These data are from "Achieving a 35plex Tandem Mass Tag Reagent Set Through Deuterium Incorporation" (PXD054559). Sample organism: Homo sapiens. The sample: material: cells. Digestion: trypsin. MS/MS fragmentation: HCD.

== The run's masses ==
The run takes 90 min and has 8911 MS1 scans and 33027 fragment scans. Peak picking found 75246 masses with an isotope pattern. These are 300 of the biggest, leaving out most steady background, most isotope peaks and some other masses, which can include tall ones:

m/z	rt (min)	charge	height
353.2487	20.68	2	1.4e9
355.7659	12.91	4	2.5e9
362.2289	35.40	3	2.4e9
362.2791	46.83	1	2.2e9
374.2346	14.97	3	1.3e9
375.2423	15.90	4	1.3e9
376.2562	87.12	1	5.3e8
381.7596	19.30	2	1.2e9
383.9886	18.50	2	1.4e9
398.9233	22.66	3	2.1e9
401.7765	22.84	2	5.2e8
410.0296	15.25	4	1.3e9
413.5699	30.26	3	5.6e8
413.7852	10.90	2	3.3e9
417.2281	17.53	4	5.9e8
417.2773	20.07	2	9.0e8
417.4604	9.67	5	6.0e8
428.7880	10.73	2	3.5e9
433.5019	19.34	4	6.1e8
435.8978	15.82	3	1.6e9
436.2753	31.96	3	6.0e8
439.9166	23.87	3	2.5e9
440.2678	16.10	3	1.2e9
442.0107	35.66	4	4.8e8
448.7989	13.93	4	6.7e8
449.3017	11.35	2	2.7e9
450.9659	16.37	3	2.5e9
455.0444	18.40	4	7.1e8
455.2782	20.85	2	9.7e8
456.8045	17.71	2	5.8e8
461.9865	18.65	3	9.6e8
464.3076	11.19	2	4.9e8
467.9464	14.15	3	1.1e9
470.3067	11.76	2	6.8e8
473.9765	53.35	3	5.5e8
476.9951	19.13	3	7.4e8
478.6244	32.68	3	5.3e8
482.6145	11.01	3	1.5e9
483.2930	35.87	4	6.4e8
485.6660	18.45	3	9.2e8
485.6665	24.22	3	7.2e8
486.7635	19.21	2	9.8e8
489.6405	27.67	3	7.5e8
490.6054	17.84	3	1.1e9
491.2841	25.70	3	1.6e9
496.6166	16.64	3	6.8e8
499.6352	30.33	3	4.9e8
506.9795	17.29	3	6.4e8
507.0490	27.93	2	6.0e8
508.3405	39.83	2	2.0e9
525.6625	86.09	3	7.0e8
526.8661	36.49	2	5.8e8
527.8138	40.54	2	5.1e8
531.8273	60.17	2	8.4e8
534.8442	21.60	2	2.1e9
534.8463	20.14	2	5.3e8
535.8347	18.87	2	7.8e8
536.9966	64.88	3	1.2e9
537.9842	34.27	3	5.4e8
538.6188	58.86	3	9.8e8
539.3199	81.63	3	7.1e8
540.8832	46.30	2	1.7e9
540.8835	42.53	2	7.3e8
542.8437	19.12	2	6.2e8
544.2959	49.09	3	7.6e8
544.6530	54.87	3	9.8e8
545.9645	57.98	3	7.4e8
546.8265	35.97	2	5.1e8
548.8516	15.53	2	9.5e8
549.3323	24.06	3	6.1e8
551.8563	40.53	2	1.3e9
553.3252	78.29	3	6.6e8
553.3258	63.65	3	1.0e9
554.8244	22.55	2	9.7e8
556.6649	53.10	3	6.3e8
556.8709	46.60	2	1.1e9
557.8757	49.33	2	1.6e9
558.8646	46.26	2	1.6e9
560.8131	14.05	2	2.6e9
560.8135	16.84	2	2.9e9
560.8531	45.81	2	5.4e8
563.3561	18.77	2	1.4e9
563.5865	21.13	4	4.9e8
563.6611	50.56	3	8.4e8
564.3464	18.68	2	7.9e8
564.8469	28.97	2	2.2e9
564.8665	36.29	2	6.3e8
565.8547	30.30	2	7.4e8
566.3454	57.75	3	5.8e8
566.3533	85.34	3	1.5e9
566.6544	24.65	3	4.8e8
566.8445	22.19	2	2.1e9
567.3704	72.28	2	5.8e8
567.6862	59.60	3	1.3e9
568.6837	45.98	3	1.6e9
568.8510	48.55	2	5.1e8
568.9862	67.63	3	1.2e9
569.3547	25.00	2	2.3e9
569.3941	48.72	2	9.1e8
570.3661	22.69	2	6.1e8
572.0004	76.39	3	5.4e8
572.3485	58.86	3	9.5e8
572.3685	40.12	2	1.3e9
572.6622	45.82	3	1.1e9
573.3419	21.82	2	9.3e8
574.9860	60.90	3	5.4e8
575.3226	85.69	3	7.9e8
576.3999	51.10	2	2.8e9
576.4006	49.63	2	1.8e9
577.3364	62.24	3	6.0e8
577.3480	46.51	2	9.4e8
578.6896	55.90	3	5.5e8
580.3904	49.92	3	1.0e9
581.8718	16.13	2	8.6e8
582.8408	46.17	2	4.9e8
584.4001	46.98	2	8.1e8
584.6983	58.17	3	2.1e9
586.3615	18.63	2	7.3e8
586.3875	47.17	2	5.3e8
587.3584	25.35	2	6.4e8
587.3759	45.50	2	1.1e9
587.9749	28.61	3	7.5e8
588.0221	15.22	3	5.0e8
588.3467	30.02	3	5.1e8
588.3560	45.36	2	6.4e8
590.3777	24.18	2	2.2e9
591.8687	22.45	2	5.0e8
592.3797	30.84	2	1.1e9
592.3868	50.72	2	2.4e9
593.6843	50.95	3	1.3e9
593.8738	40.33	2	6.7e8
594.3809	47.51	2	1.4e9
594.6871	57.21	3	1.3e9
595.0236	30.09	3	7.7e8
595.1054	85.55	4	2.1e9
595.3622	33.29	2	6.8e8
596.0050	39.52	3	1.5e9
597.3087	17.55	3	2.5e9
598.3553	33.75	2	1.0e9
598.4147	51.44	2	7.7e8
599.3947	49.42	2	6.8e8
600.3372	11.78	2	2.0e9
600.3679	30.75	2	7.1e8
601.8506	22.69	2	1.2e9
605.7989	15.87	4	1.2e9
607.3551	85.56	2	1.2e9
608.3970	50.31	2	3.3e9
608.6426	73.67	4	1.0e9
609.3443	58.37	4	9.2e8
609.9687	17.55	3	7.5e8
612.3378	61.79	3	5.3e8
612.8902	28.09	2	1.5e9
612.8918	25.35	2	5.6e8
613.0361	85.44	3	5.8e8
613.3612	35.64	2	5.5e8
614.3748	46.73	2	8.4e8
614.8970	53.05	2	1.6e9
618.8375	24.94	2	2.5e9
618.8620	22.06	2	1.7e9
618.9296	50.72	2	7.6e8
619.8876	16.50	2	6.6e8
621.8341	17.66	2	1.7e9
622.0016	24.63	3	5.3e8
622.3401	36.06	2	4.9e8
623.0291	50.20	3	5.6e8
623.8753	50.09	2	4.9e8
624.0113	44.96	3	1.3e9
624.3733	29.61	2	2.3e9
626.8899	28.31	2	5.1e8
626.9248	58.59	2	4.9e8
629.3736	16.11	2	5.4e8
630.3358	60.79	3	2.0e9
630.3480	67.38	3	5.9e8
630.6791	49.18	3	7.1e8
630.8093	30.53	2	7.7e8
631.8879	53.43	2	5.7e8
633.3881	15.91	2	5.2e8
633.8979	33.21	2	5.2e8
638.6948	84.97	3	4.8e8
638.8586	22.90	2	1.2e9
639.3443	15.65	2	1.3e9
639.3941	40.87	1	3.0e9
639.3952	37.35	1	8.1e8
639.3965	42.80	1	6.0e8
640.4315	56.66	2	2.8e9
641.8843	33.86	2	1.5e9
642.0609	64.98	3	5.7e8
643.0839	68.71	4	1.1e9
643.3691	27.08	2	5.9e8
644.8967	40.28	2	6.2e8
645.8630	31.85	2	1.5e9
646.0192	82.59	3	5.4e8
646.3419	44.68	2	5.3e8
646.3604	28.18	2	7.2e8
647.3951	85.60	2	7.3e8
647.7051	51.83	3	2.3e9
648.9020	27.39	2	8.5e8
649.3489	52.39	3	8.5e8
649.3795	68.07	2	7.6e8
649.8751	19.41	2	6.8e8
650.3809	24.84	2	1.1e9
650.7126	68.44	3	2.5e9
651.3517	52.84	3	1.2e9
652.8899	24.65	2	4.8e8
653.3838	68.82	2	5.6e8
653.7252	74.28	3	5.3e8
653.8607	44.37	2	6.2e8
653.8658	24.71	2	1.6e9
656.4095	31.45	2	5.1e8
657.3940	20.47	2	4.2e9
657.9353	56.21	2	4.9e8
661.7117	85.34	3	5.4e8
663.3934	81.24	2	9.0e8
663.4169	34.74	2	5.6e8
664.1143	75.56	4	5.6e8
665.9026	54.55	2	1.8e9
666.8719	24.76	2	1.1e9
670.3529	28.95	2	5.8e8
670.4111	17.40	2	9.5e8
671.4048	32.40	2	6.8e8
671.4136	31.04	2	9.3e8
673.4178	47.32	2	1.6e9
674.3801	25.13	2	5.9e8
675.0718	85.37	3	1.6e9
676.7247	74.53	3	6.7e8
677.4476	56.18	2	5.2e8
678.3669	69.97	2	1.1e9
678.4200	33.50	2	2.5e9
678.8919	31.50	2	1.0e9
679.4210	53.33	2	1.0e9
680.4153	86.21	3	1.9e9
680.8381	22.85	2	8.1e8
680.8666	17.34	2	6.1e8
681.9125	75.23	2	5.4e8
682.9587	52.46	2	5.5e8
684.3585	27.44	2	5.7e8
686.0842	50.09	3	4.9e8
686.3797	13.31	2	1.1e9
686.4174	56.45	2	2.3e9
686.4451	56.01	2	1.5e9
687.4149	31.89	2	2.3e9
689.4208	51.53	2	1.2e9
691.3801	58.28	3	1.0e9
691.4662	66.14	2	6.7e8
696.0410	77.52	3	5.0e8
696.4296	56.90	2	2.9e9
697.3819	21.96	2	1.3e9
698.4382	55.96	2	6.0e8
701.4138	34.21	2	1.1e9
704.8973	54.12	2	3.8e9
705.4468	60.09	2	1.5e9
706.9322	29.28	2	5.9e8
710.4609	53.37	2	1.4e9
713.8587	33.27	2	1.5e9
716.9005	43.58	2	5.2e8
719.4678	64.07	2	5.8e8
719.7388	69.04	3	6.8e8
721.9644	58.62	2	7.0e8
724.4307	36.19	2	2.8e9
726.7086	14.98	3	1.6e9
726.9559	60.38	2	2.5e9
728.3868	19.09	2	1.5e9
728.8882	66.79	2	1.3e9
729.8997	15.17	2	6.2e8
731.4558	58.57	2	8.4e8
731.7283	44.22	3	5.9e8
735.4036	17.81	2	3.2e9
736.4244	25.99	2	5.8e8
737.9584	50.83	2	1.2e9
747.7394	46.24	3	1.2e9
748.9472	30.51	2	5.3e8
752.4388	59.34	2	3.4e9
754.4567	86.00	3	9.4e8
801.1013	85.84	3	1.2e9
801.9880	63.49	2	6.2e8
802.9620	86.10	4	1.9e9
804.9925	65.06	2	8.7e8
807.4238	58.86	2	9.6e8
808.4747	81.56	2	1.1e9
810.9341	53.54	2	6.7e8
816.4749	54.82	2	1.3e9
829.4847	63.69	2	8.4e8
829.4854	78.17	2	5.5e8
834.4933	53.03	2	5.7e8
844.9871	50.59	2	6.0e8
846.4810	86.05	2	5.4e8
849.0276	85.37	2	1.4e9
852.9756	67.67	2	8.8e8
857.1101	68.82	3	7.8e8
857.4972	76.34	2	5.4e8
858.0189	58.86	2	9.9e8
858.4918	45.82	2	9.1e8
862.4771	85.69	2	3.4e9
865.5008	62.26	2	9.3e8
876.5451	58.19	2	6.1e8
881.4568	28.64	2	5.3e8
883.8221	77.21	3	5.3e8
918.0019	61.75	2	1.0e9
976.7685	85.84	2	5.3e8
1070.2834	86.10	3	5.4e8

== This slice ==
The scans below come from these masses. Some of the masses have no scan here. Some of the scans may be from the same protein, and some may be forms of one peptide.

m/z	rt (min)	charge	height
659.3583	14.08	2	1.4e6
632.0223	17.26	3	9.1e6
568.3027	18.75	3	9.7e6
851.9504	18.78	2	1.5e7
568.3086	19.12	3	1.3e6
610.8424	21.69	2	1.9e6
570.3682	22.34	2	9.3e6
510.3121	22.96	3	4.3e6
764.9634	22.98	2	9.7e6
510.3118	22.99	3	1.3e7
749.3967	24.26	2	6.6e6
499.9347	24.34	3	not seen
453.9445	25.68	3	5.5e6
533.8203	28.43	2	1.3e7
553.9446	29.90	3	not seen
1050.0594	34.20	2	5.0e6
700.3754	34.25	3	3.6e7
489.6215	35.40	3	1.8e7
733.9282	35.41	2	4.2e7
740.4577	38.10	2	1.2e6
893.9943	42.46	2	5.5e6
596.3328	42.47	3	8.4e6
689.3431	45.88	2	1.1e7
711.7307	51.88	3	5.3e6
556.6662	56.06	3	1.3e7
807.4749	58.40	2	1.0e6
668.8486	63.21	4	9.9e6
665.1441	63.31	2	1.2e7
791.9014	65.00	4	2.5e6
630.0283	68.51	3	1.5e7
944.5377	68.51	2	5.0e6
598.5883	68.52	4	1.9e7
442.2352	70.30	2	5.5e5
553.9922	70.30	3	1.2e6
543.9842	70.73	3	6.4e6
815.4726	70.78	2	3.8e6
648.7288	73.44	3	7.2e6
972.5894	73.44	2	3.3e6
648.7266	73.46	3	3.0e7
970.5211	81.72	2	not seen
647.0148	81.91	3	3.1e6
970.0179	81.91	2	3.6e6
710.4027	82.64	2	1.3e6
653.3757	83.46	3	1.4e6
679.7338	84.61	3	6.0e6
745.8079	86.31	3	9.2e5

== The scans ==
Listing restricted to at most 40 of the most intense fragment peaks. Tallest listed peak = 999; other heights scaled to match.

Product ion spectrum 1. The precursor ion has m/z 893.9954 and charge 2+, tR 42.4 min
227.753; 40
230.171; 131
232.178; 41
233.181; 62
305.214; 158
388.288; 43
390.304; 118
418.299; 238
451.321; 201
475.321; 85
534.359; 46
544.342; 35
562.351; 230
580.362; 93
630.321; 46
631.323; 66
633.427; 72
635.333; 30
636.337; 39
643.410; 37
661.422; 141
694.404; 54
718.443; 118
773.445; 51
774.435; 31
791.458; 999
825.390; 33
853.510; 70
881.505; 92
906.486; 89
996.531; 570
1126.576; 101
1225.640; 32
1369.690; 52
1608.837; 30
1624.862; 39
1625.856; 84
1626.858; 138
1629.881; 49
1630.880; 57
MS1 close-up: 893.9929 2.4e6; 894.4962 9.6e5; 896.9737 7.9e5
Ranked matches:
- (+304.21)-LGSVGYDPNEK(+304.21) (99%)
Fragment ions:
- 305.21: intact tag
- 390.30: a1
- 418.30: b1
- 451.32: y1
- 475.32: b2
- 534.36: a3
- 544.34: b3-H2O
- 562.35: b3
- 580.36: y2
- 633.43: a4
- 643.41: b4-H2O
- 661.42: b4
- 694.40: y3
- 718.44: b5
- 773.45: y4-H2O
- 774.44: y4-NH3
- 791.46: y4
- 853.51: a6
- 881.51: b6
- 906.49: y5
- 996.53: b7
- 1126.58: y7
- 1225.64: y8
- 1369.69: y10

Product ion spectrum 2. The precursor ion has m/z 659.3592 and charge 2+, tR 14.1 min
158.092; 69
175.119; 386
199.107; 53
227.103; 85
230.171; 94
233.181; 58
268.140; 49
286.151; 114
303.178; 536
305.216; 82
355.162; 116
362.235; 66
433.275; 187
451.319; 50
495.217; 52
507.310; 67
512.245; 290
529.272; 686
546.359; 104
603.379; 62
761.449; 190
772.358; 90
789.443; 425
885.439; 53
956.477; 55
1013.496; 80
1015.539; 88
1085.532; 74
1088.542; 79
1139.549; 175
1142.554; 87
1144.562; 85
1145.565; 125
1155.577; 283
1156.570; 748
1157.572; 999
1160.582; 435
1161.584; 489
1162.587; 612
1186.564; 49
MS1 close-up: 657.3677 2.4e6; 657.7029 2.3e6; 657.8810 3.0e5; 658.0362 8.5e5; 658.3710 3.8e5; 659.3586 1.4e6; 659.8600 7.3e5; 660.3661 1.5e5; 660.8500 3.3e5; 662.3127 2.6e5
Ranked matches:
- (+304.21)-GALGGEPEQR (99%)
Fragment ions:
- 158.09: y1-NH3
- 175.12: y1
- 286.15: y2-NH3
- 303.18: y2
- 305.22: intact tag
- 355.16: int PEQ
- 362.24: b1
- 433.28: b2
- 512.25: y4-NH3
- 529.27: y4
- 546.36: b3
- 603.38: b4
- 761.45: a6
- 772.36: y7
- 789.44: b6
- 885.44: y8
- 956.48: y9
- 1015.54: b8

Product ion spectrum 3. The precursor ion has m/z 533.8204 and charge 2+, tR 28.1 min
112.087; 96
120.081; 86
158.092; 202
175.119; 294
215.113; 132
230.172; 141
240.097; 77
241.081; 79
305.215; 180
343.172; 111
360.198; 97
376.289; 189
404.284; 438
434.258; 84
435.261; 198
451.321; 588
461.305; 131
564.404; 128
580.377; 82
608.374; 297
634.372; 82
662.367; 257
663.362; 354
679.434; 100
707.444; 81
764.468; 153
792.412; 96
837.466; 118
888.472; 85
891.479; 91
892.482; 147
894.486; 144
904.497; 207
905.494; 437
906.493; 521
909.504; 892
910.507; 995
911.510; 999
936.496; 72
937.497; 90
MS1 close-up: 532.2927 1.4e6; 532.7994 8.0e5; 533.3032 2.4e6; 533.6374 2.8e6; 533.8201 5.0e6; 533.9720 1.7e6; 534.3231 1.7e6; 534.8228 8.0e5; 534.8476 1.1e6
Ranked matches:
- (+304.21)-VGFVGAGR (99%)
Fragment ions:
- 112.09: imm(R-NH3)
- 120.08: imm(F)
- 158.09: y1-NH3
- 175.12: y1
- 215.11: y2-NH3
- 305.22: intact tag
- 343.17: y4-NH3
- 360.20: y4
- 376.29: a1
- 404.28: b1
- 461.31: b2
- 580.38: a3
- 608.37: b3
- 663.36: y7
- 707.44: b4
- 764.47: b5

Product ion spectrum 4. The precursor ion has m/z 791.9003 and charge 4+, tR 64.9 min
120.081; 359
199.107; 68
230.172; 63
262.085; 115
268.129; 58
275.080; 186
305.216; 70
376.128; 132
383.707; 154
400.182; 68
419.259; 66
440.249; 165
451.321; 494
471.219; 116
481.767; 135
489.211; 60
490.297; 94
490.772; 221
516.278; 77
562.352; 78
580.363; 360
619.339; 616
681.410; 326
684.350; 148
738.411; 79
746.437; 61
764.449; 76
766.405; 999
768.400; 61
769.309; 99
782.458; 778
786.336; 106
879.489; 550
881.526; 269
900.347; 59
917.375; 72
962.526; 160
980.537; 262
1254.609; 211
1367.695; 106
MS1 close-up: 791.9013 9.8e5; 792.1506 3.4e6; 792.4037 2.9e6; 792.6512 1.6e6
Ranked matches:
- (+304.21)-NAEFLTC(+57.02)NIPTSNASNNMVTTEK(+304.21) (99%)
Fragment ions:
- 120.08: imm(F)
- 199.11: int PT
- 262.09: int TC(+57.02)
- 275.08: int C(+57.02)N
- 305.22: intact tag
- 376.13: int TC(+57.02)N
- 400.18: int PTSN
- 419.26: b1
- 451.32: y1
- 471.22: int PTSNA
- 489.21: int LTC(+57.02)N
- 490.30: b2
- 562.35: y2-H2O
- 580.36: y2
- 619.34: b3
- 681.41: y3
- 738.41: a4
- 764.45: y4-H2O
- 766.41: b4
- 782.46: y4
- 879.49: b5
- 881.53: y5
- 962.53: b6-H2O
- 980.54: b6
- 1254.61: b8
- 1367.70: b9

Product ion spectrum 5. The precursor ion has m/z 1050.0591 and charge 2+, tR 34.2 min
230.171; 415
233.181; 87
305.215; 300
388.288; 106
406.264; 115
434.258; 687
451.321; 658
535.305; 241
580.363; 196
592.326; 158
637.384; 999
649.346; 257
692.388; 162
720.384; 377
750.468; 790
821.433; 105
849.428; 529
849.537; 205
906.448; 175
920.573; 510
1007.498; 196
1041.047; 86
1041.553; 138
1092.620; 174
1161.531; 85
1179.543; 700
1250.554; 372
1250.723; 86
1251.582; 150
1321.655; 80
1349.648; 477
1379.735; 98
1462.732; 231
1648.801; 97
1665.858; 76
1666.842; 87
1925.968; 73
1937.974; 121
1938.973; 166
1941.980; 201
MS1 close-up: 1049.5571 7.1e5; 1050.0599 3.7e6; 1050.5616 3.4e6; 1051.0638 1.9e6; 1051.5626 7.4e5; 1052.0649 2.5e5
Ranked matches:
- (+304.21)-ETGGAEGTGDAVLGEK(+304.21) (99%)
Fragment ions:
- 305.22: intact tag
- 406.26: a1
- 434.26: b1
- 451.32: y1
- 535.31: b2
- 580.36: y2
- 592.33: b3
- 637.38: y3
- 649.35: b4
- 692.39: a5
- 720.38: b5
- 750.47: y4
- 821.43: a6
- 849.43: b6
- 849.54: y5
- 906.45: b7
- 920.57: y6
- 1007.50: b8
- 1041.05: parent-H2O++
- 1041.55: parent-NH3++
- 1092.62: y8
- 1161.53: b10-H2O
- 1179.54: b10
- 1321.66: a12
- 1349.65: b12
- 1379.74: y11
- 1462.73: b13
- 1648.80: b15
- 1665.86: y15

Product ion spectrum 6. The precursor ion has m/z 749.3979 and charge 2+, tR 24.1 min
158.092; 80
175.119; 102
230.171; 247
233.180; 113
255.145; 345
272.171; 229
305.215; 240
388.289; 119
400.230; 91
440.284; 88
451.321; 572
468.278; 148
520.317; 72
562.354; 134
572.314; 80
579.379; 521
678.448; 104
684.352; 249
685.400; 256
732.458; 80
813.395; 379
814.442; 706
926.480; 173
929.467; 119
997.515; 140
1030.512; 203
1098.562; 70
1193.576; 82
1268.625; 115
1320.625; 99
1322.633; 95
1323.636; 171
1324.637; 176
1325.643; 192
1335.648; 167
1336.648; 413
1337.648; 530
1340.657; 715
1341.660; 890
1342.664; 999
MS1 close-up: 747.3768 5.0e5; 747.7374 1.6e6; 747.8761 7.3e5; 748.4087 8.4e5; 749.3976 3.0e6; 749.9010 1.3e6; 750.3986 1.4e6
Ranked matches:
- (+304.21)-YTDELATQPR (99%)
Fragment ions:
- 158.09: y1-NH3
- 175.12: y1
- 255.15: y2-NH3
- 272.17: y2
- 305.22: intact tag
- 400.23: y3
- 440.28: a1
- 468.28: b1
- 572.31: y5
- 684.35: b3
- 685.40: y6
- 813.40: b4
- 814.44: y7
- 926.48: b5
- 929.47: y8
- 997.52: b6
- 1030.51: y9
- 1098.56: b7

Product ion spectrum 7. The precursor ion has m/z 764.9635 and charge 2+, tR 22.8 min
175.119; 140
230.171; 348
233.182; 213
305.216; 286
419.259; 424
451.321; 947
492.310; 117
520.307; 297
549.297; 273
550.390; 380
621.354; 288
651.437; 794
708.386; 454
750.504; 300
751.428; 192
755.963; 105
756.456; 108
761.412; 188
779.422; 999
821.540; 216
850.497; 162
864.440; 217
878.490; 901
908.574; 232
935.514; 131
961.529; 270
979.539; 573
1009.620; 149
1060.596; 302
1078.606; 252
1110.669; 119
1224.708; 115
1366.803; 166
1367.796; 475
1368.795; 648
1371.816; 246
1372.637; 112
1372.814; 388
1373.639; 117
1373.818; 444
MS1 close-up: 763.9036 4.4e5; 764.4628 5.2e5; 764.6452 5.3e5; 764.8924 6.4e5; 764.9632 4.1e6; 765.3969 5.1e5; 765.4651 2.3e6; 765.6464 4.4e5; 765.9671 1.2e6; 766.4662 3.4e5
Ranked matches:
- (+304.21)-NTTSAVTVK(+304.21) (99%)
Fragment ions:
- 305.22: intact tag
- 419.26: b1
- 451.32: y1
- 492.31: a2
- 520.31: b2
- 550.39: y2
- 621.35: b3
- 651.44: y3
- 708.39: b4
- 750.50: y4
- 751.43: a5
- 755.96: parent-H2O++
- 756.46: parent-NH3++
- 761.41: b5-H2O
- 779.42: b5
- 821.54: y5
- 850.50: a6
- 878.49: b6
- 908.57: y6
- 961.53: b7-H2O
- 979.54: b7
- 1009.62: y7
- 1060.60: b8-H2O
- 1078.61: b8
- 1110.67: y8

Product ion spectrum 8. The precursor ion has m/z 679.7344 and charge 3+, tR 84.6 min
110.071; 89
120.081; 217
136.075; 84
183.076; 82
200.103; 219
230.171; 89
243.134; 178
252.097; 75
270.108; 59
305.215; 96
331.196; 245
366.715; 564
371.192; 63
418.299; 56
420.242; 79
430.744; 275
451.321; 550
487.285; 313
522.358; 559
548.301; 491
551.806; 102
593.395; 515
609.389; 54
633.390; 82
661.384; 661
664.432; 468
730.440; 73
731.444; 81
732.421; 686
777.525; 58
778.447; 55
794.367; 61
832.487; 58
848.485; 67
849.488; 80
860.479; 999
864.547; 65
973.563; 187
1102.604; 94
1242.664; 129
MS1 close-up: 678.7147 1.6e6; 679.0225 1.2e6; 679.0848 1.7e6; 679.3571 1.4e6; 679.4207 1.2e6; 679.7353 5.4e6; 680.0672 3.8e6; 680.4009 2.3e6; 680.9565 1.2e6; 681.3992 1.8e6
Ranked matches:
- (+304.21)-DQIAQLEASLAAAK(+304.21) (99%)
Fragment ions:
- 200.10: int AQ
- 243.13: int LE
- 305.22: intact tag
- 371.19: int QLE
- 420.24: b1
- 451.32: y1
- 522.36: y2
- 548.30: b2
- 593.40: y3
- 633.39: a3
- 661.38: b3
- 664.43: y4
- 732.42: b4
- 832.49: a5
- 860.48: b5
- 864.55: y6
- 973.56: b6
- 1102.60: b7
- 1242.66: b9-H2O

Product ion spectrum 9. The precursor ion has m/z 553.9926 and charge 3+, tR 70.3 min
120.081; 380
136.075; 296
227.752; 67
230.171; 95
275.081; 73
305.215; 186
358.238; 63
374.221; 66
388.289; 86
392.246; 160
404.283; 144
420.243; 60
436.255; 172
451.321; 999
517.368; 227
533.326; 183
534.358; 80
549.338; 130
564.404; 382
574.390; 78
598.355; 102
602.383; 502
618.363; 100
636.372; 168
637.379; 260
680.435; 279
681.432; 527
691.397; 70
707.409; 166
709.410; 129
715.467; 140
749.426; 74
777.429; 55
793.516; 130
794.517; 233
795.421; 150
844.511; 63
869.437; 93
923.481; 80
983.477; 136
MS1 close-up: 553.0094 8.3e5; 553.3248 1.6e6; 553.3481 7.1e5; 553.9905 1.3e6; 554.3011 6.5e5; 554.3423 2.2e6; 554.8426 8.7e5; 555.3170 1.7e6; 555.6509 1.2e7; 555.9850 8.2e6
Ranked matches:
- (+304.21)-SPIIEAFM(+15.99)K(+304.21) (99%)
Fragment ions:
- 120.08: imm(F)
- 305.22: intact tag
- 392.25: b1
- 451.32: y1
- 534.36: y2-CH4SO
- 574.39: a3
- 598.36: y2
- 602.38: b3
- 715.47: b4
- 844.51: b5

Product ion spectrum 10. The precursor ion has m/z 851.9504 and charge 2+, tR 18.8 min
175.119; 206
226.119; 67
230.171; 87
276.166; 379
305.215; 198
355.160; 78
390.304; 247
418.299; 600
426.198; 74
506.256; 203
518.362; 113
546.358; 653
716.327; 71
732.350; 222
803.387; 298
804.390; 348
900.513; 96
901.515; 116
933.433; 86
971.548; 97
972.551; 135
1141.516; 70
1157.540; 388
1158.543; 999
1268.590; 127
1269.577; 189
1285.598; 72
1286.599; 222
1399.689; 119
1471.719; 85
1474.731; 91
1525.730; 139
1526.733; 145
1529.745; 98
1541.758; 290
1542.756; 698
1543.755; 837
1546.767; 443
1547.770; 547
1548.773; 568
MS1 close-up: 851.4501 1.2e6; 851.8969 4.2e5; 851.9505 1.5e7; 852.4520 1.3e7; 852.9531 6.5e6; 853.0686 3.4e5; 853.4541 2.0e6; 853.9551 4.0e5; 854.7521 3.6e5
Ranked matches:
- (+304.21)-LQPQEAPETETR (99%)
Fragment ions:
- 175.12: y1
- 276.17: y2
- 305.22: intact tag
- 355.16: int PQE
- 390.30: a1
- 418.30: b1
- 426.20: int PQEA
- 506.26: y4
- 518.36: a2
- 546.36: b2
- 732.35: y6
- 803.39: y7
- 900.51: b5
- 971.55: b6
- 1157.54: y10
- 1285.60: y11

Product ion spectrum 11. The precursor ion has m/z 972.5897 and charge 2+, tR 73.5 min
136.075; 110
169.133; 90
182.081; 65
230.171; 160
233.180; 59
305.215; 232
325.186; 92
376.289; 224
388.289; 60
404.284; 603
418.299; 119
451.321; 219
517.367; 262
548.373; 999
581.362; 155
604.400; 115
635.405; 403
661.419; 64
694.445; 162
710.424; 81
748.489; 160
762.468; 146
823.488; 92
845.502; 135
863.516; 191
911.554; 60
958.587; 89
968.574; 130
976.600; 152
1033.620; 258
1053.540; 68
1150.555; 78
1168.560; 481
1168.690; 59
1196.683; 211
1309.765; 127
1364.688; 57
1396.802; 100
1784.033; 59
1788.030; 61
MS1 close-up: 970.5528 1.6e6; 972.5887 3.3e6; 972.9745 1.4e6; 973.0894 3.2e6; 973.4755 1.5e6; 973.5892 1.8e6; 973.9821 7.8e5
Ranked matches:
- (+304.21)-VISGTTLGYLSPK(+304.21) (99%)
Fragment ions:
- 136.08: imm(Y)
- 305.22: intact tag
- 376.29: a1
- 404.28: b1
- 451.32: y1
- 517.37: b2
- 548.37: y2
- 604.40: b3
- 635.41: y3
- 661.42: b4
- 748.49: y4
- 762.47: b5
- 845.50: b6-H2O
- 863.52: b6
- 911.55: y5
- 958.59: b7-H2O
- 968.57: y6
- 976.60: b7
- 1033.62: b8
- 1168.69: a9
- 1196.68: b9
- 1309.77: b10
- 1396.80: b11

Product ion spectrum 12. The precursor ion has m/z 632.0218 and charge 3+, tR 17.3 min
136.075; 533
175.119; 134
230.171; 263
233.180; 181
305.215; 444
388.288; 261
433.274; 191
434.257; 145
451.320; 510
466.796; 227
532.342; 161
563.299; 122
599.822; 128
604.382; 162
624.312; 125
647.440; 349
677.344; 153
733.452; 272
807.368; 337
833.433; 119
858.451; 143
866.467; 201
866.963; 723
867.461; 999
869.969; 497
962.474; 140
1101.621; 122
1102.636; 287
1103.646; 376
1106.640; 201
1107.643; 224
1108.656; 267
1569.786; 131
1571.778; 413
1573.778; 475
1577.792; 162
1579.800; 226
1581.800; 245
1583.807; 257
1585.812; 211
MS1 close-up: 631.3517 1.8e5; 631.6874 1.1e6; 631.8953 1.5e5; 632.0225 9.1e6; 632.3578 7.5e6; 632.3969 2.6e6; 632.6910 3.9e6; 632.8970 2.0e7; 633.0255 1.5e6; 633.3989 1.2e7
Ranked matches:
- (+304.21)-GEEGVGEERPVK(+304.21) (90%)
Fragment ions:
- 305.22: intact tag
- 451.32: y1
- 466.80: y5++
- 624.31: b9++
- 647.44: y3
- 677.34: b4
- 833.43: b6
- 962.47: b7
- 1101.62: y7-NH3

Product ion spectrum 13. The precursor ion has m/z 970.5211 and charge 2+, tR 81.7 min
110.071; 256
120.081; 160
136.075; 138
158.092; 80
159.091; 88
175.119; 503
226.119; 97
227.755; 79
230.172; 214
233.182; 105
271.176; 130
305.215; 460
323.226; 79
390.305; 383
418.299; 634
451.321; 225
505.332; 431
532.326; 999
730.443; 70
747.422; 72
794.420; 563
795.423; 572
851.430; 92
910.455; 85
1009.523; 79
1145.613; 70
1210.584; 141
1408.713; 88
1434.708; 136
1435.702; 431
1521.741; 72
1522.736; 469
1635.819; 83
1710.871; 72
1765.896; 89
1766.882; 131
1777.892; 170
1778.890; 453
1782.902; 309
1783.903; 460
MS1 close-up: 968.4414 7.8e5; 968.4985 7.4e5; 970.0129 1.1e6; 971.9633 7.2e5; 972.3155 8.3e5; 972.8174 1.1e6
Ranked matches:
- (+304.21)-ISPQSNVDFDLMLR selected as M+1 (90%)
Fragment ions:
- 120.08: imm(F)
- 158.09: y1-NH3
- 175.12: y1
- 226.12: int PQ
- 271.18: y2-NH3
- 305.22: intact tag
- 390.31: a1
- 418.30: b1
- 505.33: b2
- 532.33: y4
- 730.44: b4
- 794.42: y6
- 795.42: y6 M+1
- 1145.61: b8
- 1434.71: y12
- 1435.70: y12 M+1
- 1521.74: y13
- 1522.74: y13 M+1

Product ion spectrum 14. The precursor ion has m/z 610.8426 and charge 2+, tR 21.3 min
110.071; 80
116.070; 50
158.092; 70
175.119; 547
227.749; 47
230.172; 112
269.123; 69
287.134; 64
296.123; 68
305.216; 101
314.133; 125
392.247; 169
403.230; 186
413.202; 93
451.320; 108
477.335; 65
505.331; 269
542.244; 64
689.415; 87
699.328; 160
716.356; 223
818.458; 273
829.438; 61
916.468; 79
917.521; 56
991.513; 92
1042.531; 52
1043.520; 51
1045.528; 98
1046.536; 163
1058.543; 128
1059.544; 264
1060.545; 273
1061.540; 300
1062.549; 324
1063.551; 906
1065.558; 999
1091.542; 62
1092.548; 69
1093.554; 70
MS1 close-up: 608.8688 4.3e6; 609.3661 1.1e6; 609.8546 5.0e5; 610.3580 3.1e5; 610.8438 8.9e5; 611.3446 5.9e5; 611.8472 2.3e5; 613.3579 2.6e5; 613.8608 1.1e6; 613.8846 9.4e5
Ranked matches:
- (+304.21)-SLPSEVER (99%)
Fragment ions:
- 158.09: y1-NH3
- 175.12: y1
- 287.13: y2-NH3
- 296.12: int PSE-H2O
- 305.22: intact tag
- 314.13: int PSE
- 392.25: b1
- 403.23: y3
- 413.20: int PSEV
- 477.34: a2
- 505.33: b2
- 542.24: int PSEVE
- 689.42: b4
- 699.33: y6-NH3
- 716.36: y6
- 818.46: b5
- 829.44: y7
- 917.52: b6

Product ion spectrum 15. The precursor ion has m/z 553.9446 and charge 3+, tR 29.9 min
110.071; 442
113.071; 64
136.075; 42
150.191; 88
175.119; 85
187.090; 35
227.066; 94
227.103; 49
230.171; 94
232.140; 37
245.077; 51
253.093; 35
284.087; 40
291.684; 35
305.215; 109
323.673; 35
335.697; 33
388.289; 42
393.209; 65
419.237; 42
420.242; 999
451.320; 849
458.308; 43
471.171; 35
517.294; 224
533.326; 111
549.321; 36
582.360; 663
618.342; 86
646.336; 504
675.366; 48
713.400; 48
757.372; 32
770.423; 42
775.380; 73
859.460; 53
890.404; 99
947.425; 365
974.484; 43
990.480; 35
Ranked matches:
- (+304.21)-DPEEDGMMK(+304.21) (99%)
Fragment ions:
- 227.07: int ED-H2O
- 227.10: int PE
- 245.08: int ED
- 291.68: y2++
- 305.22: intact tag
- 420.24: b1
- 451.32: y1
- 471.17: int PEED
- 517.29: b2
- 582.36: y2
- 618.34: a3
- 646.34: b3
- 713.40: y3
- 757.37: b4-H2O
- 770.42: y4
- 775.38: b4
- 890.40: b5
- 947.43: b6

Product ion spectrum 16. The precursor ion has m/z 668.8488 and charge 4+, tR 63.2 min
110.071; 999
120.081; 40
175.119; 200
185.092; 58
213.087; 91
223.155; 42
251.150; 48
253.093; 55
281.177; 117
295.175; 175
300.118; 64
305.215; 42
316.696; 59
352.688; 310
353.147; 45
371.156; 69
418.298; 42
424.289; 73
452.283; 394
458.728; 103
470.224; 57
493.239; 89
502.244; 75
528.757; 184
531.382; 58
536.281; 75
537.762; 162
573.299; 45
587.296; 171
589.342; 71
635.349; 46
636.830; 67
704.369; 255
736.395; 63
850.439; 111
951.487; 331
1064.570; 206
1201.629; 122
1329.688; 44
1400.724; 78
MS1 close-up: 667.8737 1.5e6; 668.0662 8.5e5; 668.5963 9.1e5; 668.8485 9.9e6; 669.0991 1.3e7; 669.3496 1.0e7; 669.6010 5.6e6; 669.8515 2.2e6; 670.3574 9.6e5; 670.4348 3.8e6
Ranked matches:
- (+304.21)-FHDPDSAVVAQHLTNTVFVDR (99%)
Fragment ions:
- 110.07: imm(H)
- 120.08: imm(F)
- 175.12: y1
- 185.09: int DP-CO
- 213.09: int DP
- 223.16: int HL-CO
- 251.15: int HL
- 253.09: int HD
- 295.18: b2++
- 300.12: int PDS
- 305.22: intact tag
- 352.69: b3++
- 371.16: int PDSA
- 424.29: a1
- 452.28: b1
- 458.73: b5++
- 470.22: int PDSAV
- 493.24: b6-H2O++
- 502.24: b6++
- 528.76: b7-H2O++
- 536.28: y4
- 537.76: b7++
- 587.30: b8++
- 589.34: b2
- 635.35: y5
- 636.83: b9++
- 704.37: b3
- 736.40: y6
- 850.44: y7
- 951.49: y8
- 1064.57: y9
- 1201.63: y10
- 1329.69: y11
- 1400.72: y12

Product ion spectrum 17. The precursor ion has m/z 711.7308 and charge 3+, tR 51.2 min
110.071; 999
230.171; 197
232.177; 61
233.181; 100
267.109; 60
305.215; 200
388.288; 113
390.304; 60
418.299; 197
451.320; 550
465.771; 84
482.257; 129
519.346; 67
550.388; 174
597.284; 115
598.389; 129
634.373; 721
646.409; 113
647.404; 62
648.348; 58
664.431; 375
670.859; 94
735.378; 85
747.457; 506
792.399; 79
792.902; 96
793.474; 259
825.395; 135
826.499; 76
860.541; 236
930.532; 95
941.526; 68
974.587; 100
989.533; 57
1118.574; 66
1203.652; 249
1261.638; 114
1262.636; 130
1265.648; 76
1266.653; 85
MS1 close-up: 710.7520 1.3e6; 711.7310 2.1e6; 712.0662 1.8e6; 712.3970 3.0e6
Ranked matches:
- (+304.21)-LTDIINNDHENVK(+304.21) (99%)
Fragment ions:
- 110.07: imm(H)
- 267.11: int HE
- 305.22: intact tag
- 390.30: a1
- 418.30: b1
- 451.32: y1
- 465.77: y5++
- 519.35: b2
- 550.39: y2
- 634.37: b3
- 647.40: y3-NH3
- 664.43: y3
- 670.86: b9++
- 735.38: b10++
- 747.46: b4
- 792.40: b11++
- 792.90: b11++ M+1
- 793.47: y4
- 860.54: b5
- 930.53: y5
- 974.59: b6
- 1203.65: b8

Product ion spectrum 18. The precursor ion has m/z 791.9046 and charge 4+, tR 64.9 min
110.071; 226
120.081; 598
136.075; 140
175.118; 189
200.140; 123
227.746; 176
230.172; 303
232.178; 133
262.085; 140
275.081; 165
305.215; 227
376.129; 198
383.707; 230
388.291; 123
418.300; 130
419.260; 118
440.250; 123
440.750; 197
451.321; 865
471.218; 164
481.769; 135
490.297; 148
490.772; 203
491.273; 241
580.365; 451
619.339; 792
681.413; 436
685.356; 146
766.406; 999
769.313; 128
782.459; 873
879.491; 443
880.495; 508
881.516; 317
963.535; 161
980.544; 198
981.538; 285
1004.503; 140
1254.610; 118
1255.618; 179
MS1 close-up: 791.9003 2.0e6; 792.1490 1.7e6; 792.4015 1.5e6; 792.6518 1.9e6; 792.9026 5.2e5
Same precursor as scan 4 and at about the same time. Recurring here: scan 4's b5, b6, b8, y1, y2, y3, y4 and y5.
Ranked matches:
- (+304.21)-NAEFLTC(+57.02)NIPTSNASNNMVTTEK(+304.21) (99%)
Fragment ions:
- 120.08: imm(F)
- 262.09: int TC(+57.02)
- 275.08: int C(+57.02)N
- 305.22: intact tag
- 376.13: int TC(+57.02)N
- 419.26: b1
- 451.32: y1
- 471.22: int PTSNA
- 490.30: b2
- 580.37: y2
- 619.34: b3
- 681.41: y3
- 766.41: b4
- 782.46: y4
- 879.49: b5
- 881.52: y5
- 980.54: b6
- 1004.50: y16-NH3++
- 1254.61: b8
- 1255.62: b8 M+1

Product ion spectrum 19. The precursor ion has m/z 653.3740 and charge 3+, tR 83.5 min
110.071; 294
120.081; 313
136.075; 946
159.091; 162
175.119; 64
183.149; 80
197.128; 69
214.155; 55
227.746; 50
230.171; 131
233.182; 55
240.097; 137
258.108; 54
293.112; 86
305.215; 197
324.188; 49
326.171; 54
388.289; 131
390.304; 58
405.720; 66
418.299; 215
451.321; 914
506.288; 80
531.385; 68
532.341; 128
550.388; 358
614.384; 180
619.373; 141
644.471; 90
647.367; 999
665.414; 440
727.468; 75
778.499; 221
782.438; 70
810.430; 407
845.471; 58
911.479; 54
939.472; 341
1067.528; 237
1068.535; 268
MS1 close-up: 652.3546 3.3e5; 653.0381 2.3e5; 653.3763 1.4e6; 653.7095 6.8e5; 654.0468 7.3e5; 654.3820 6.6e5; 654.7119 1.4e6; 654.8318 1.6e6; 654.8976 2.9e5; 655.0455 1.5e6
Ranked matches:
- (+304.21)-LNDYEQLLDVK(+304.21) (99%)
Fragment ions:
- 136.08: imm(Y)
- 240.10: int EQ-H2O
- 258.11: int EQ
- 293.11: int YE
- 305.22: intact tag
- 390.30: a1
- 418.30: b1
- 451.32: y1
- 532.34: b2
- 550.39: y2
- 619.37: a3
- 647.37: b3
- 665.41: y3
- 778.50: y4
- 782.44: a4
- 810.43: b4
- 911.48: a5
- 939.47: b5
- 1067.53: b6
- 1068.54: b6 M+1

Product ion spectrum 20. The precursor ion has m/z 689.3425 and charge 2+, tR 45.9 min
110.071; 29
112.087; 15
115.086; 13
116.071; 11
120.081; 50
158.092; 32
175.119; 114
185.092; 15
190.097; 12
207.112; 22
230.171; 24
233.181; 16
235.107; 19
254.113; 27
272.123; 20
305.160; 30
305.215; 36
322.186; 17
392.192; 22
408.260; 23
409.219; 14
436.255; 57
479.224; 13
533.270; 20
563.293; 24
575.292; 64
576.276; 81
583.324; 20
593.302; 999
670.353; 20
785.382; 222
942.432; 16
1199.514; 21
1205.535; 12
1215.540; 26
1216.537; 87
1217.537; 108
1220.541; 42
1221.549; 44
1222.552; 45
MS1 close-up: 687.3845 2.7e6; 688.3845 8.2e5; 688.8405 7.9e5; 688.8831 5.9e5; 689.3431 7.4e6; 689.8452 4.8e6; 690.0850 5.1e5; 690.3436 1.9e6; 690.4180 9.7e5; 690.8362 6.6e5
Ranked matches:
- (+304.21)-MFSDPSSFR (99%)
Fragment ions:
- 112.09: imm(R-NH3)
- 120.08: imm(F)
- 158.09: y1-NH3
- 175.12: y1
- 185.09: int PS
- 207.11: int FS-CO
- 235.11: int FS
- 254.11: int PSS-H2O
- 272.12: int PSS
- 305.16: y2-NH3
- 305.22: intact tag
- 322.19: y2
- 392.19: y3-NH3
- 408.26: a1
- 409.22: y3
- 436.26: b1
- 479.22: y4-NH3
- 575.29: y5-H2O
- 576.28: y5-NH3
- 583.32: b2
- 593.30: y5
- 670.35: b3
- 785.38: b4
- 942.43: y8

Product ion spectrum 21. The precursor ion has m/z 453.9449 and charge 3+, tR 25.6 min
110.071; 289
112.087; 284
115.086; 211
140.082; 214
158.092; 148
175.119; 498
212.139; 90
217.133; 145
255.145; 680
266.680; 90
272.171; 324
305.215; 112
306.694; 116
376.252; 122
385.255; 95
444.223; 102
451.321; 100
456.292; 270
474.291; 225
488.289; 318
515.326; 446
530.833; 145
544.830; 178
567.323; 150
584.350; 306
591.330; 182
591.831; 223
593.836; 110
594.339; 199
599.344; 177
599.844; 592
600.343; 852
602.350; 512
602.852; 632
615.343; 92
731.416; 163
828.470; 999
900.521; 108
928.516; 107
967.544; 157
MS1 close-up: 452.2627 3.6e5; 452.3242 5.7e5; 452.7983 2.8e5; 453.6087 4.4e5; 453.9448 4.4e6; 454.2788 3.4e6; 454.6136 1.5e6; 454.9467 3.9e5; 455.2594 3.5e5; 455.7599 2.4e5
Ranked matches:
- (+304.21)-ARPFQALPR (99%)
Fragment ions:
- 112.09: imm(R-NH3)
- 158.09: y1-NH3
- 175.12: y1
- 255.15: y2-NH3
- 266.68: b2++
- 272.17: y2
- 305.22: intact tag
- 306.69: b3-NH3++
- 376.25: b1
- 385.26: y3
- 444.22: int PFQA
- 456.29: y4
- 488.29: b6++
- 515.33: b2-NH3
- 544.83: b7++
- 567.32: y5-NH3
- 584.35: y5
- 731.42: y6
- 828.47: y7
- 967.54: y8-NH3

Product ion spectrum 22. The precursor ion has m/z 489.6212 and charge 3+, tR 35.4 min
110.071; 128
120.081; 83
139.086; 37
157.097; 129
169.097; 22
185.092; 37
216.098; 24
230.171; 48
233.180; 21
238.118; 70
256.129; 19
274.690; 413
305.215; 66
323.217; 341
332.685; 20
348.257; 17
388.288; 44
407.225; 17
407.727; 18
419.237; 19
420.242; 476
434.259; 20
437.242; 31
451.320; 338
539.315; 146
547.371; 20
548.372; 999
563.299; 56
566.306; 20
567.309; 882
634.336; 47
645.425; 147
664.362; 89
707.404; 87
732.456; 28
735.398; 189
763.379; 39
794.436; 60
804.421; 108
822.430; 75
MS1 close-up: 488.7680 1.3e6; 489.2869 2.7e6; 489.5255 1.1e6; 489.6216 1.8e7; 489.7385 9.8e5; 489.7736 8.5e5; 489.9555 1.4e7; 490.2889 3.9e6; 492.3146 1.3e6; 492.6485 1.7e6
Ranked matches:
- (+304.21)-DFPASPPK(+304.21) (99%)
Fragment ions:
- 120.08: imm(F)
- 157.10: int SP-CO
- 169.10: int PA
- 185.09: int SP
- 238.12: int PAS-H2O
- 256.13: int PAS
- 274.69: y2++
- 305.22: intact tag
- 323.22: y3++
- 420.24: b1
- 451.32: y1
- 539.32: a2
- 548.37: y2
- 567.31: b2
- 645.43: y3
- 664.36: b3
- 707.40: a4
- 732.46: y4
- 735.40: b4
- 794.44: a5
- 804.42: b5-H2O
- 822.43: b5

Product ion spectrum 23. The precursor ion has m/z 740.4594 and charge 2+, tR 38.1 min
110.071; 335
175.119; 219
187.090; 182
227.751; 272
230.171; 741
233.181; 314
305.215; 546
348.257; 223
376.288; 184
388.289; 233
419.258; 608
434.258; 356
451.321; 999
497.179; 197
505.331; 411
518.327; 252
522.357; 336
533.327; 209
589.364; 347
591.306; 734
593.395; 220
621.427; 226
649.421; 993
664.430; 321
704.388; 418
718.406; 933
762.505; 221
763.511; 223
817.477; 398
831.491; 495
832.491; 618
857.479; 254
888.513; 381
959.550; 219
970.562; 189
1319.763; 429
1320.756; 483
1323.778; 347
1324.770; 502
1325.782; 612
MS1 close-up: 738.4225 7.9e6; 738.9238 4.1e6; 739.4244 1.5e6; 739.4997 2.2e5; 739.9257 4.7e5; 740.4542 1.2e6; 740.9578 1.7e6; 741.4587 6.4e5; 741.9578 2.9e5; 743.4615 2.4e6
Ranked matches:
- (+304.21)-NVAELPTK(+304.21) (90%)
Fragment ions:
- 305.22: intact tag
- 419.26: b1
- 451.32: y1
- 518.33: b2
- 589.36: b3
- 649.42: y3
- 718.41: b4
- 762.51: y4
- 831.49: b5

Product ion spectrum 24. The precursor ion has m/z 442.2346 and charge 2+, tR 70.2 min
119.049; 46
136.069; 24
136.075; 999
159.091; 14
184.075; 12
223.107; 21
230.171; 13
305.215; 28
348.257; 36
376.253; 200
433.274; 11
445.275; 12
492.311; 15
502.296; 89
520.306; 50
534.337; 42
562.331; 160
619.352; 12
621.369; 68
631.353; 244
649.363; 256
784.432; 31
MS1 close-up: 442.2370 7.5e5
Ranked matches: no reliable match

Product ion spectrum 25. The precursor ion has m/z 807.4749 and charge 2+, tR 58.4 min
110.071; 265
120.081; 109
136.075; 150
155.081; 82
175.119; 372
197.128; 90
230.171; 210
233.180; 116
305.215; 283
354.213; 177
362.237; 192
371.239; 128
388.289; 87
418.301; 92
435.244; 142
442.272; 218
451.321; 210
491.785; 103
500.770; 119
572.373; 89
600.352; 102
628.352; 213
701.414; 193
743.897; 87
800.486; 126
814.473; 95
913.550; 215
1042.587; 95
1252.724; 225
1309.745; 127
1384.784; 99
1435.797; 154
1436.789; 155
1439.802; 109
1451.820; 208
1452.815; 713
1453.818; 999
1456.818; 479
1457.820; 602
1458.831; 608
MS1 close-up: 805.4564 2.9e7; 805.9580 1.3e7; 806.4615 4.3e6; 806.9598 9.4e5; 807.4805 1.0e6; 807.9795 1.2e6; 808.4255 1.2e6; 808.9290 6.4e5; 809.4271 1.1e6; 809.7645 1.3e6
Ranked matches:
- (+304.21)-GPLEVTLTQPVR (90%)
Fragment ions:
- 175.12: y1
- 305.22: intact tag
- 354.21: y3-NH3
- 362.24: b1
- 371.24: y3
- 572.37: b3
- 600.35: y5
- 701.41: b4
- 800.49: b5
- 814.47: y7
- 913.55: y8
- 1042.59: y9
- 1252.72: y11

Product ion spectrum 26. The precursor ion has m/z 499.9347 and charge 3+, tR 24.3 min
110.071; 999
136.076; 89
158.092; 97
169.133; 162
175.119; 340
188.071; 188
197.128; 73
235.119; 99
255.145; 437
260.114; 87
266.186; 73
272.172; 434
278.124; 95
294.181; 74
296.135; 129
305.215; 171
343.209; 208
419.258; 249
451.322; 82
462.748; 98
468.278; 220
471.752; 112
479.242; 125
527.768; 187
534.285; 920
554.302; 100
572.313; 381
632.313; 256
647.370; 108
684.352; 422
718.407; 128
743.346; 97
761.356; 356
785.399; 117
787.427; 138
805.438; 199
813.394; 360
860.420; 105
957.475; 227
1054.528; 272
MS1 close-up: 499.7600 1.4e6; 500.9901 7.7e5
Same neutral mass as scan 6, at another charge and at about the same time. The peaks in common include scan 6's b1, b3, b4, y1, y2 and y5.
Ranked matches:
- (+304.21)-YTDELATQPR (99%)
Fragment ions:
- 136.08: imm(Y)
- 158.09: y1-NH3
- 175.12: y1
- 255.15: y2-NH3
- 272.17: y2
- 305.22: intact tag
- 468.28: b1
- 554.30: y5-H2O
- 572.31: y5
- 684.35: b3
- 785.40: a4
- 813.39: b4

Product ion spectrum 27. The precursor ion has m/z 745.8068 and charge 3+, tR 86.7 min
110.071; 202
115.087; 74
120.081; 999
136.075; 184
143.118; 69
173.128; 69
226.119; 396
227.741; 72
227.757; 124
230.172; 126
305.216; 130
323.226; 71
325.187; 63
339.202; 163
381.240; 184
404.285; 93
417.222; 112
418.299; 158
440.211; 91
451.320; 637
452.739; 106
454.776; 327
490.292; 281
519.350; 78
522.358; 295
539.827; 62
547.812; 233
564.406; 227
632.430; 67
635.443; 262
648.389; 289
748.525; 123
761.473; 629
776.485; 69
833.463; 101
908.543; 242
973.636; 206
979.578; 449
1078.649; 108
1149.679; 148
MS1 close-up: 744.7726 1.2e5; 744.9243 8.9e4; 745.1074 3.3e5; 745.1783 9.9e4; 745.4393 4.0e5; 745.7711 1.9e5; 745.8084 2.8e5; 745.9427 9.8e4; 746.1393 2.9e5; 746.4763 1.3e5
Ranked matches:
- (+304.21)-ITELFAVALPQLLAK(+304.21) (99%)
Fragment ions:
- 120.08: imm(F)
- 226.12: int PQ
- 305.22: intact tag
- 339.20: int LPQ
- 418.30: b1
- 451.32: y1
- 519.35: b2
- 522.36: y2
- 635.44: y3
- 648.39: b3
- 748.53: y4
- 761.47: b4
- 908.54: b5
- 973.64: y6
- 979.58: b6
- 1078.65: b7
- 1149.68: b8

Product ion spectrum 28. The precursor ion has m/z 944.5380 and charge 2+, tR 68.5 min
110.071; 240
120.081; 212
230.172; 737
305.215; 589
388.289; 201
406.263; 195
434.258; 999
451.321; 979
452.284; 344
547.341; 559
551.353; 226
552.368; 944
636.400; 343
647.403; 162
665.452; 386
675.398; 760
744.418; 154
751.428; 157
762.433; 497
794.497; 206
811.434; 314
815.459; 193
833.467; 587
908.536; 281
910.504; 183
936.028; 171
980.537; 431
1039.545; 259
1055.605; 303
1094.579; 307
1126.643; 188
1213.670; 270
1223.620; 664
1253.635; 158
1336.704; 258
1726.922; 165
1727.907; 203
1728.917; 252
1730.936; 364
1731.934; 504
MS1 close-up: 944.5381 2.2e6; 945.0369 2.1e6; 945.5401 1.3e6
Ranked matches:
- (+304.21)-ELQSAFNEITK(+304.21) (99%)
Fragment ions:
- 120.08: imm(F)
- 305.22: intact tag
- 406.26: a1
- 434.26: b1
- 451.32: y1
- 547.34: b2
- 552.37: y2
- 647.40: a3
- 665.45: y3
- 675.40: b3
- 744.42: b4-H2O
- 762.43: b4
- 794.50: y4
- 815.46: b5-H2O
- 833.47: b5
- 908.54: y5
- 936.03: parent-NH3++
- 980.54: b6
- 1055.61: y6
- 1094.58: b7
- 1126.64: y7
- 1213.67: y8
- 1223.62: b8
- 1336.70: b9

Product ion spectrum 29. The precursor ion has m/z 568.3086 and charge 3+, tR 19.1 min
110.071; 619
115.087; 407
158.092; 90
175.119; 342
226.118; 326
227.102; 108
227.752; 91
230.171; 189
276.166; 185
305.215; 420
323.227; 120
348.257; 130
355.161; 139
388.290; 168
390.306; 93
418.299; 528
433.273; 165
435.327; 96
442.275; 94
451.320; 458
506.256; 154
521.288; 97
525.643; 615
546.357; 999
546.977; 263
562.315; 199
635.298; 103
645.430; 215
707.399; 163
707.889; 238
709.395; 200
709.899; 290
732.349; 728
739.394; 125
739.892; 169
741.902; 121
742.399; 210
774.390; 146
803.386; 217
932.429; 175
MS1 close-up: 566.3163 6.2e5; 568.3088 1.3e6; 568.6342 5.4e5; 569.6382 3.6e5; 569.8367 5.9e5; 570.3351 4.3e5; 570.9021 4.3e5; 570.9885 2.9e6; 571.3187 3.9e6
Same neutral mass as scan 10, in a different charge state and at about the same time. Recurring here: scan 10's b1, b2, y1, y2, y4, y6 and y7.
Ranked matches:
- (+304.21)-LQPQEAPETETR (90%)
Fragment ions:
- 158.09: y1-NH3
- 175.12: y1
- 276.17: y2
- 305.22: intact tag
- 355.16: int PQE
- 390.31: a1
- 418.30: b1
- 506.26: y4
- 546.36: b2
- 635.30: y5
- 732.35: y6
- 803.39: y7
- 932.43: y8

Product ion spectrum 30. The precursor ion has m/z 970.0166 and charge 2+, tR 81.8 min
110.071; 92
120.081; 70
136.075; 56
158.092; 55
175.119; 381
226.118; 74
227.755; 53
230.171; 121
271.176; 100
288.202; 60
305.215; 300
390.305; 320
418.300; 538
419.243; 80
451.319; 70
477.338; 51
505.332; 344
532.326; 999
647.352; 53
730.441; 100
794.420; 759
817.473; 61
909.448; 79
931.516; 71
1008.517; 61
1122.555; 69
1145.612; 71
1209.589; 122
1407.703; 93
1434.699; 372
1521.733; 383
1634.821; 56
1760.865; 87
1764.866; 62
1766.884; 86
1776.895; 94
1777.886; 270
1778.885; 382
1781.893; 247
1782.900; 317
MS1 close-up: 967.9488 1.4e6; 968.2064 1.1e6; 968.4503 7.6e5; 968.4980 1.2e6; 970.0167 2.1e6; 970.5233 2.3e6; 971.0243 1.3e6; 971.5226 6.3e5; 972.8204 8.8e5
Ranked matches:
- (+304.21)-ISPQSNVDFDLMLR (99%)
Fragment ions:
- 120.08: imm(F)
- 158.09: y1-NH3
- 175.12: y1
- 226.12: int PQ
- 271.18: y2-NH3
- 288.20: y2
- 305.22: intact tag
- 390.31: a1
- 418.30: b1
- 419.24: y3
- 477.34: a2
- 505.33: b2
- 532.33: y4
- 647.35: y5
- 730.44: b4
- 794.42: y6
- 817.47: b5
- 909.45: y7
- 931.52: b6
- 1008.52: y8
- 1122.56: y9
- 1145.61: b8
- 1209.59: y10
- 1407.70: b10
- 1434.70: y12
- 1521.73: y13

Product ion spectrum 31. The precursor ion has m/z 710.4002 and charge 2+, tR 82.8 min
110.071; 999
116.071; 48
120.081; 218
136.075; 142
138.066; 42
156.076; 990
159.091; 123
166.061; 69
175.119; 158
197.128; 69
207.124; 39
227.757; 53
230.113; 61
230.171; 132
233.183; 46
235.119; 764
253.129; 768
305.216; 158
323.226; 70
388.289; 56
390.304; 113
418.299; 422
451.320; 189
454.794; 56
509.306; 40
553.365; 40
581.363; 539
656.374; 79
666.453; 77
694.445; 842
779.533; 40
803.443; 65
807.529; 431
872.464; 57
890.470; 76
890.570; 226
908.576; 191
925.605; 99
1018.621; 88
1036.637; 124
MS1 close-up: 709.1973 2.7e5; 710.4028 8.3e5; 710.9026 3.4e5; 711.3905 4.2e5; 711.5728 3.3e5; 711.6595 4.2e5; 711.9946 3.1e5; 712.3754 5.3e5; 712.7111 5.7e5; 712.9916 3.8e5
Ranked matches:
- (+304.21)-LYLLTQMPH (99%)
Fragment ions:
- 110.07: imm(H)
- 136.08: imm(Y)
- 138.07: y1-H2O
- 156.08: y1
- 230.11: int TQ
- 235.12: y2-H2O
- 253.13: y2
- 305.22: intact tag
- 390.30: a1
- 418.30: b1
- 553.37: a2
- 581.36: b2
- 666.45: a3
- 694.45: b3
- 779.53: a4
- 807.53: b4
- 890.57: b5-H2O
- 908.58: b5
- 1018.62: b6-H2O
- 1036.64: b6

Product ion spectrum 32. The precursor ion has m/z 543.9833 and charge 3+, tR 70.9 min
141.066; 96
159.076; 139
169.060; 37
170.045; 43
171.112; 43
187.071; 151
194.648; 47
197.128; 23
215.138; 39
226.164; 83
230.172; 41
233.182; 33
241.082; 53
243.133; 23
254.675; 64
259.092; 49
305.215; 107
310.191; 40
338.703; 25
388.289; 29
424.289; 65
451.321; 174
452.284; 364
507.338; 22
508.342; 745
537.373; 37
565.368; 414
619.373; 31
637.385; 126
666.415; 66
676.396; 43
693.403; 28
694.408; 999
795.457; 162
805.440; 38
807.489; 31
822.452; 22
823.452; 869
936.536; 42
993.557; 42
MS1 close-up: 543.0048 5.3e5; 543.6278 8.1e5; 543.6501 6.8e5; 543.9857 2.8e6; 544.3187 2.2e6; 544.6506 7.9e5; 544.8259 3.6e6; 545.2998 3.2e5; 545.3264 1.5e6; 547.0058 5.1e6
Ranked matches:
- (+304.21)-FLEELGEGK(+304.21) (99%)
Fragment ions:
- 159.08: int GE-CO
- 169.06: int GE-H2O
- 171.11: int LG
- 187.07: int GE
- 215.14: int LE-CO
- 226.16: y1++
- 241.08: int EE-H2O
- 243.13: int LE
- 254.68: y2++
- 259.09: int EE
- 305.22: intact tag
- 310.19: y3-H2O++
- 338.70: y4-H2O++
- 424.29: a1
- 451.32: y1
- 452.28: b1
- 508.34: y2
- 537.37: a2
- 565.37: b2
- 619.37: y3-H2O
- 637.39: y3
- 666.42: a3
- 676.40: b3-H2O
- 694.41: b3
- 795.46: a4
- 805.44: b4-H2O
- 807.49: y5
- 823.45: b4
- 936.54: b5
- 993.56: b6

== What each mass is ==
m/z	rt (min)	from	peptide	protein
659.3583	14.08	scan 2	(+304.21)-GALGGEPEQR	SOWAHC
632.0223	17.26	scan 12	(+304.21)-GEEGVGEERPVK(+304.21)	SOWAHC
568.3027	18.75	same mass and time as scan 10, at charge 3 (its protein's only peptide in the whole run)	(+304.21)-LQPQEAPETETR	TONSL (rests on one peptide)
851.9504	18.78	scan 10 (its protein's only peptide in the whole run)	(+304.21)-LQPQEAPETETR	TONSL (rests on one peptide)
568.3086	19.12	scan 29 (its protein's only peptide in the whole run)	(+304.21)-LQPQEAPETETR	TONSL (rests on one peptide)
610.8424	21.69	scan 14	(+304.21)-SLPSEVER	CENPE
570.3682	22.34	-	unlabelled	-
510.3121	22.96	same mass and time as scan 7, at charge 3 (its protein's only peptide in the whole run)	(+304.21)-NTTSAVTVK(+304.21)	RPL37A (rests on one peptide)
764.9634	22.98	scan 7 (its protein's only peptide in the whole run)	(+304.21)-NTTSAVTVK(+304.21)	RPL37A (rests on one peptide)
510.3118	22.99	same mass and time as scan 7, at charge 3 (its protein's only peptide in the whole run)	(+304.21)-NTTSAVTVK(+304.21)	RPL37A (rests on one peptide)
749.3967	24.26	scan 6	(+304.21)-YTDELATQPR	USP1
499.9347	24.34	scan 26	(+304.21)-YTDELATQPR	USP1
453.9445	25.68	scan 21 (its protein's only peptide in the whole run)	(+304.21)-ARPFQALPR	DGCR8 (rests on one peptide)
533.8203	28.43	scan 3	(+304.21)-VGFVGAGR	PYCR3
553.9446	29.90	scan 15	(+304.21)-DPEEDGMMK(+304.21)	STAG2
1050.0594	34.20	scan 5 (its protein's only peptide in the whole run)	(+304.21)-ETGGAEGTGDAVLGEK(+304.21)	AKAP1 (rests on one peptide)
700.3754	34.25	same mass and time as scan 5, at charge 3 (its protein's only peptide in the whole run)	(+304.21)-ETGGAEGTGDAVLGEK(+304.21)	AKAP1 (rests on one peptide)
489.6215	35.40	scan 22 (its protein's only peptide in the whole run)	(+304.21)-DFPASPPK(+304.21)	UBE2S (rests on one peptide)
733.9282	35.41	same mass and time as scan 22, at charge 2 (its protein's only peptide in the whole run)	(+304.21)-DFPASPPK(+304.21)	UBE2S (rests on one peptide)
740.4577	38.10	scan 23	(+304.21)-NVAELPTK(+304.21)	USP1
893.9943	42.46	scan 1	(+304.21)-LGSVGYDPNEK(+304.21)	PCCA
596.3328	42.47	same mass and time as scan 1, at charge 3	(+304.21)-LGSVGYDPNEK(+304.21)	PCCA
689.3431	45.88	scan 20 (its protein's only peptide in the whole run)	(+304.21)-MFSDPSSFR	ZNF668 (rests on one peptide)
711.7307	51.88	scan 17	(+304.21)-LTDIINNDHENVK(+304.21)	GPD1L
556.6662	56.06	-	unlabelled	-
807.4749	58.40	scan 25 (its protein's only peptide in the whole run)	(+304.21)-GPLEVTLTQPVR	PLEKHH3 (rests on one peptide)
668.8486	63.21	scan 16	(+304.21)-FHDPDSAVVAQHLTNTVFVDR	SRSF11
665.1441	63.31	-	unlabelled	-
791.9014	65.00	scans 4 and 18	(+304.21)-NAEFLTC(+57.02)NIPTSNASNNMVTTEK(+304.21)	ADAR
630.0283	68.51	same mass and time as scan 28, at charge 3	(+304.21)-ELQSAFNEITK(+304.21)	CENPE
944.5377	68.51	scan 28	(+304.21)-ELQSAFNEITK(+304.21)	CENPE
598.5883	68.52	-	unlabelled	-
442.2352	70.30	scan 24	unlabelled	-
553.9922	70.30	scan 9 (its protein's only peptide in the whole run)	(+304.21)-SPIIEAFM(+15.99)K(+304.21)	SLF2 (rests on one peptide)
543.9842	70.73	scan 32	(+304.21)-FLEELGEGK(+304.21)	ADAR
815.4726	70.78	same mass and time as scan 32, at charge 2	(+304.21)-FLEELGEGK(+304.21)	ADAR
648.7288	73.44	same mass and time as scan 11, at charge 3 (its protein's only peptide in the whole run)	(+304.21)-VISGTTLGYLSPK(+304.21)	STAU2 (rests on one peptide)
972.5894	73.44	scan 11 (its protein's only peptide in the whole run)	(+304.21)-VISGTTLGYLSPK(+304.21)	STAU2 (rests on one peptide)
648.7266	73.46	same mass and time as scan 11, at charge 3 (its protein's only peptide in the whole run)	(+304.21)-VISGTTLGYLSPK(+304.21)	STAU2 (rests on one peptide)
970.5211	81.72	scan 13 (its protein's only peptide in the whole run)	(+304.21)-ISPQSNVDFDLMLR selected as M+1	METTL26 (rests on one peptide)
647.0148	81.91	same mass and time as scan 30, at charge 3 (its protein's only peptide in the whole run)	(+304.21)-ISPQSNVDFDLMLR	METTL26 (rests on one peptide)
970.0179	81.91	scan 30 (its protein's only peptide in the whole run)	(+304.21)-ISPQSNVDFDLMLR	METTL26 (rests on one peptide)
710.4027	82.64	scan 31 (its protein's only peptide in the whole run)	(+304.21)-LYLLTQMPH	TCAF1 (rests on one peptide)
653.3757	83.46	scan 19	(+304.21)-LNDYEQLLDVK(+304.21)	LMNB1
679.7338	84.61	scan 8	(+304.21)-DQIAQLEASLAAAK(+304.21)	LMNB1
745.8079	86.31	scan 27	(+304.21)-ITELFAVALPQLLAK(+304.21)	STAG2

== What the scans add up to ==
- Scans 2 and 12: 2 peptides of Ankyrin repeat domain-containing protein SOWAHC (SOWAHC, Q53LP3). These scans cover residues 40-49 and 499-510 of its 525 residues.
- Scans 4, 18 and 32: 2 peptides of Double-stranded RNA-specific adenosine deaminase (ADAR, P55265). These scans cover residues 146-154 and 386-408 of its 1226 residues.
- Scans 6, 23 and 26: 2 peptides of Ubiquitin carboxyl-terminal hydrolase 1 (USP1, O94782). These scans cover residues 170-179 and 225-232 of its 785 residues.
- Scans 8 and 19: 2 peptides of Lamin-B1 (LMNB1, P20700). These scans cover residues 168-181 and 357-367 of its 586 residues.
- Scans 14 and 28: 2 peptides of Centromere-associated protein E (CENPE, Q02224). These scans cover residues 689-699 and 751-758 of its 2701 residues.
- Scans 15 and 27: 2 peptides of Cohesin subunit SA-2 (STAG2, Q8N3U4). These scans cover residues 441-449 and 563-577 of its 1231 residues.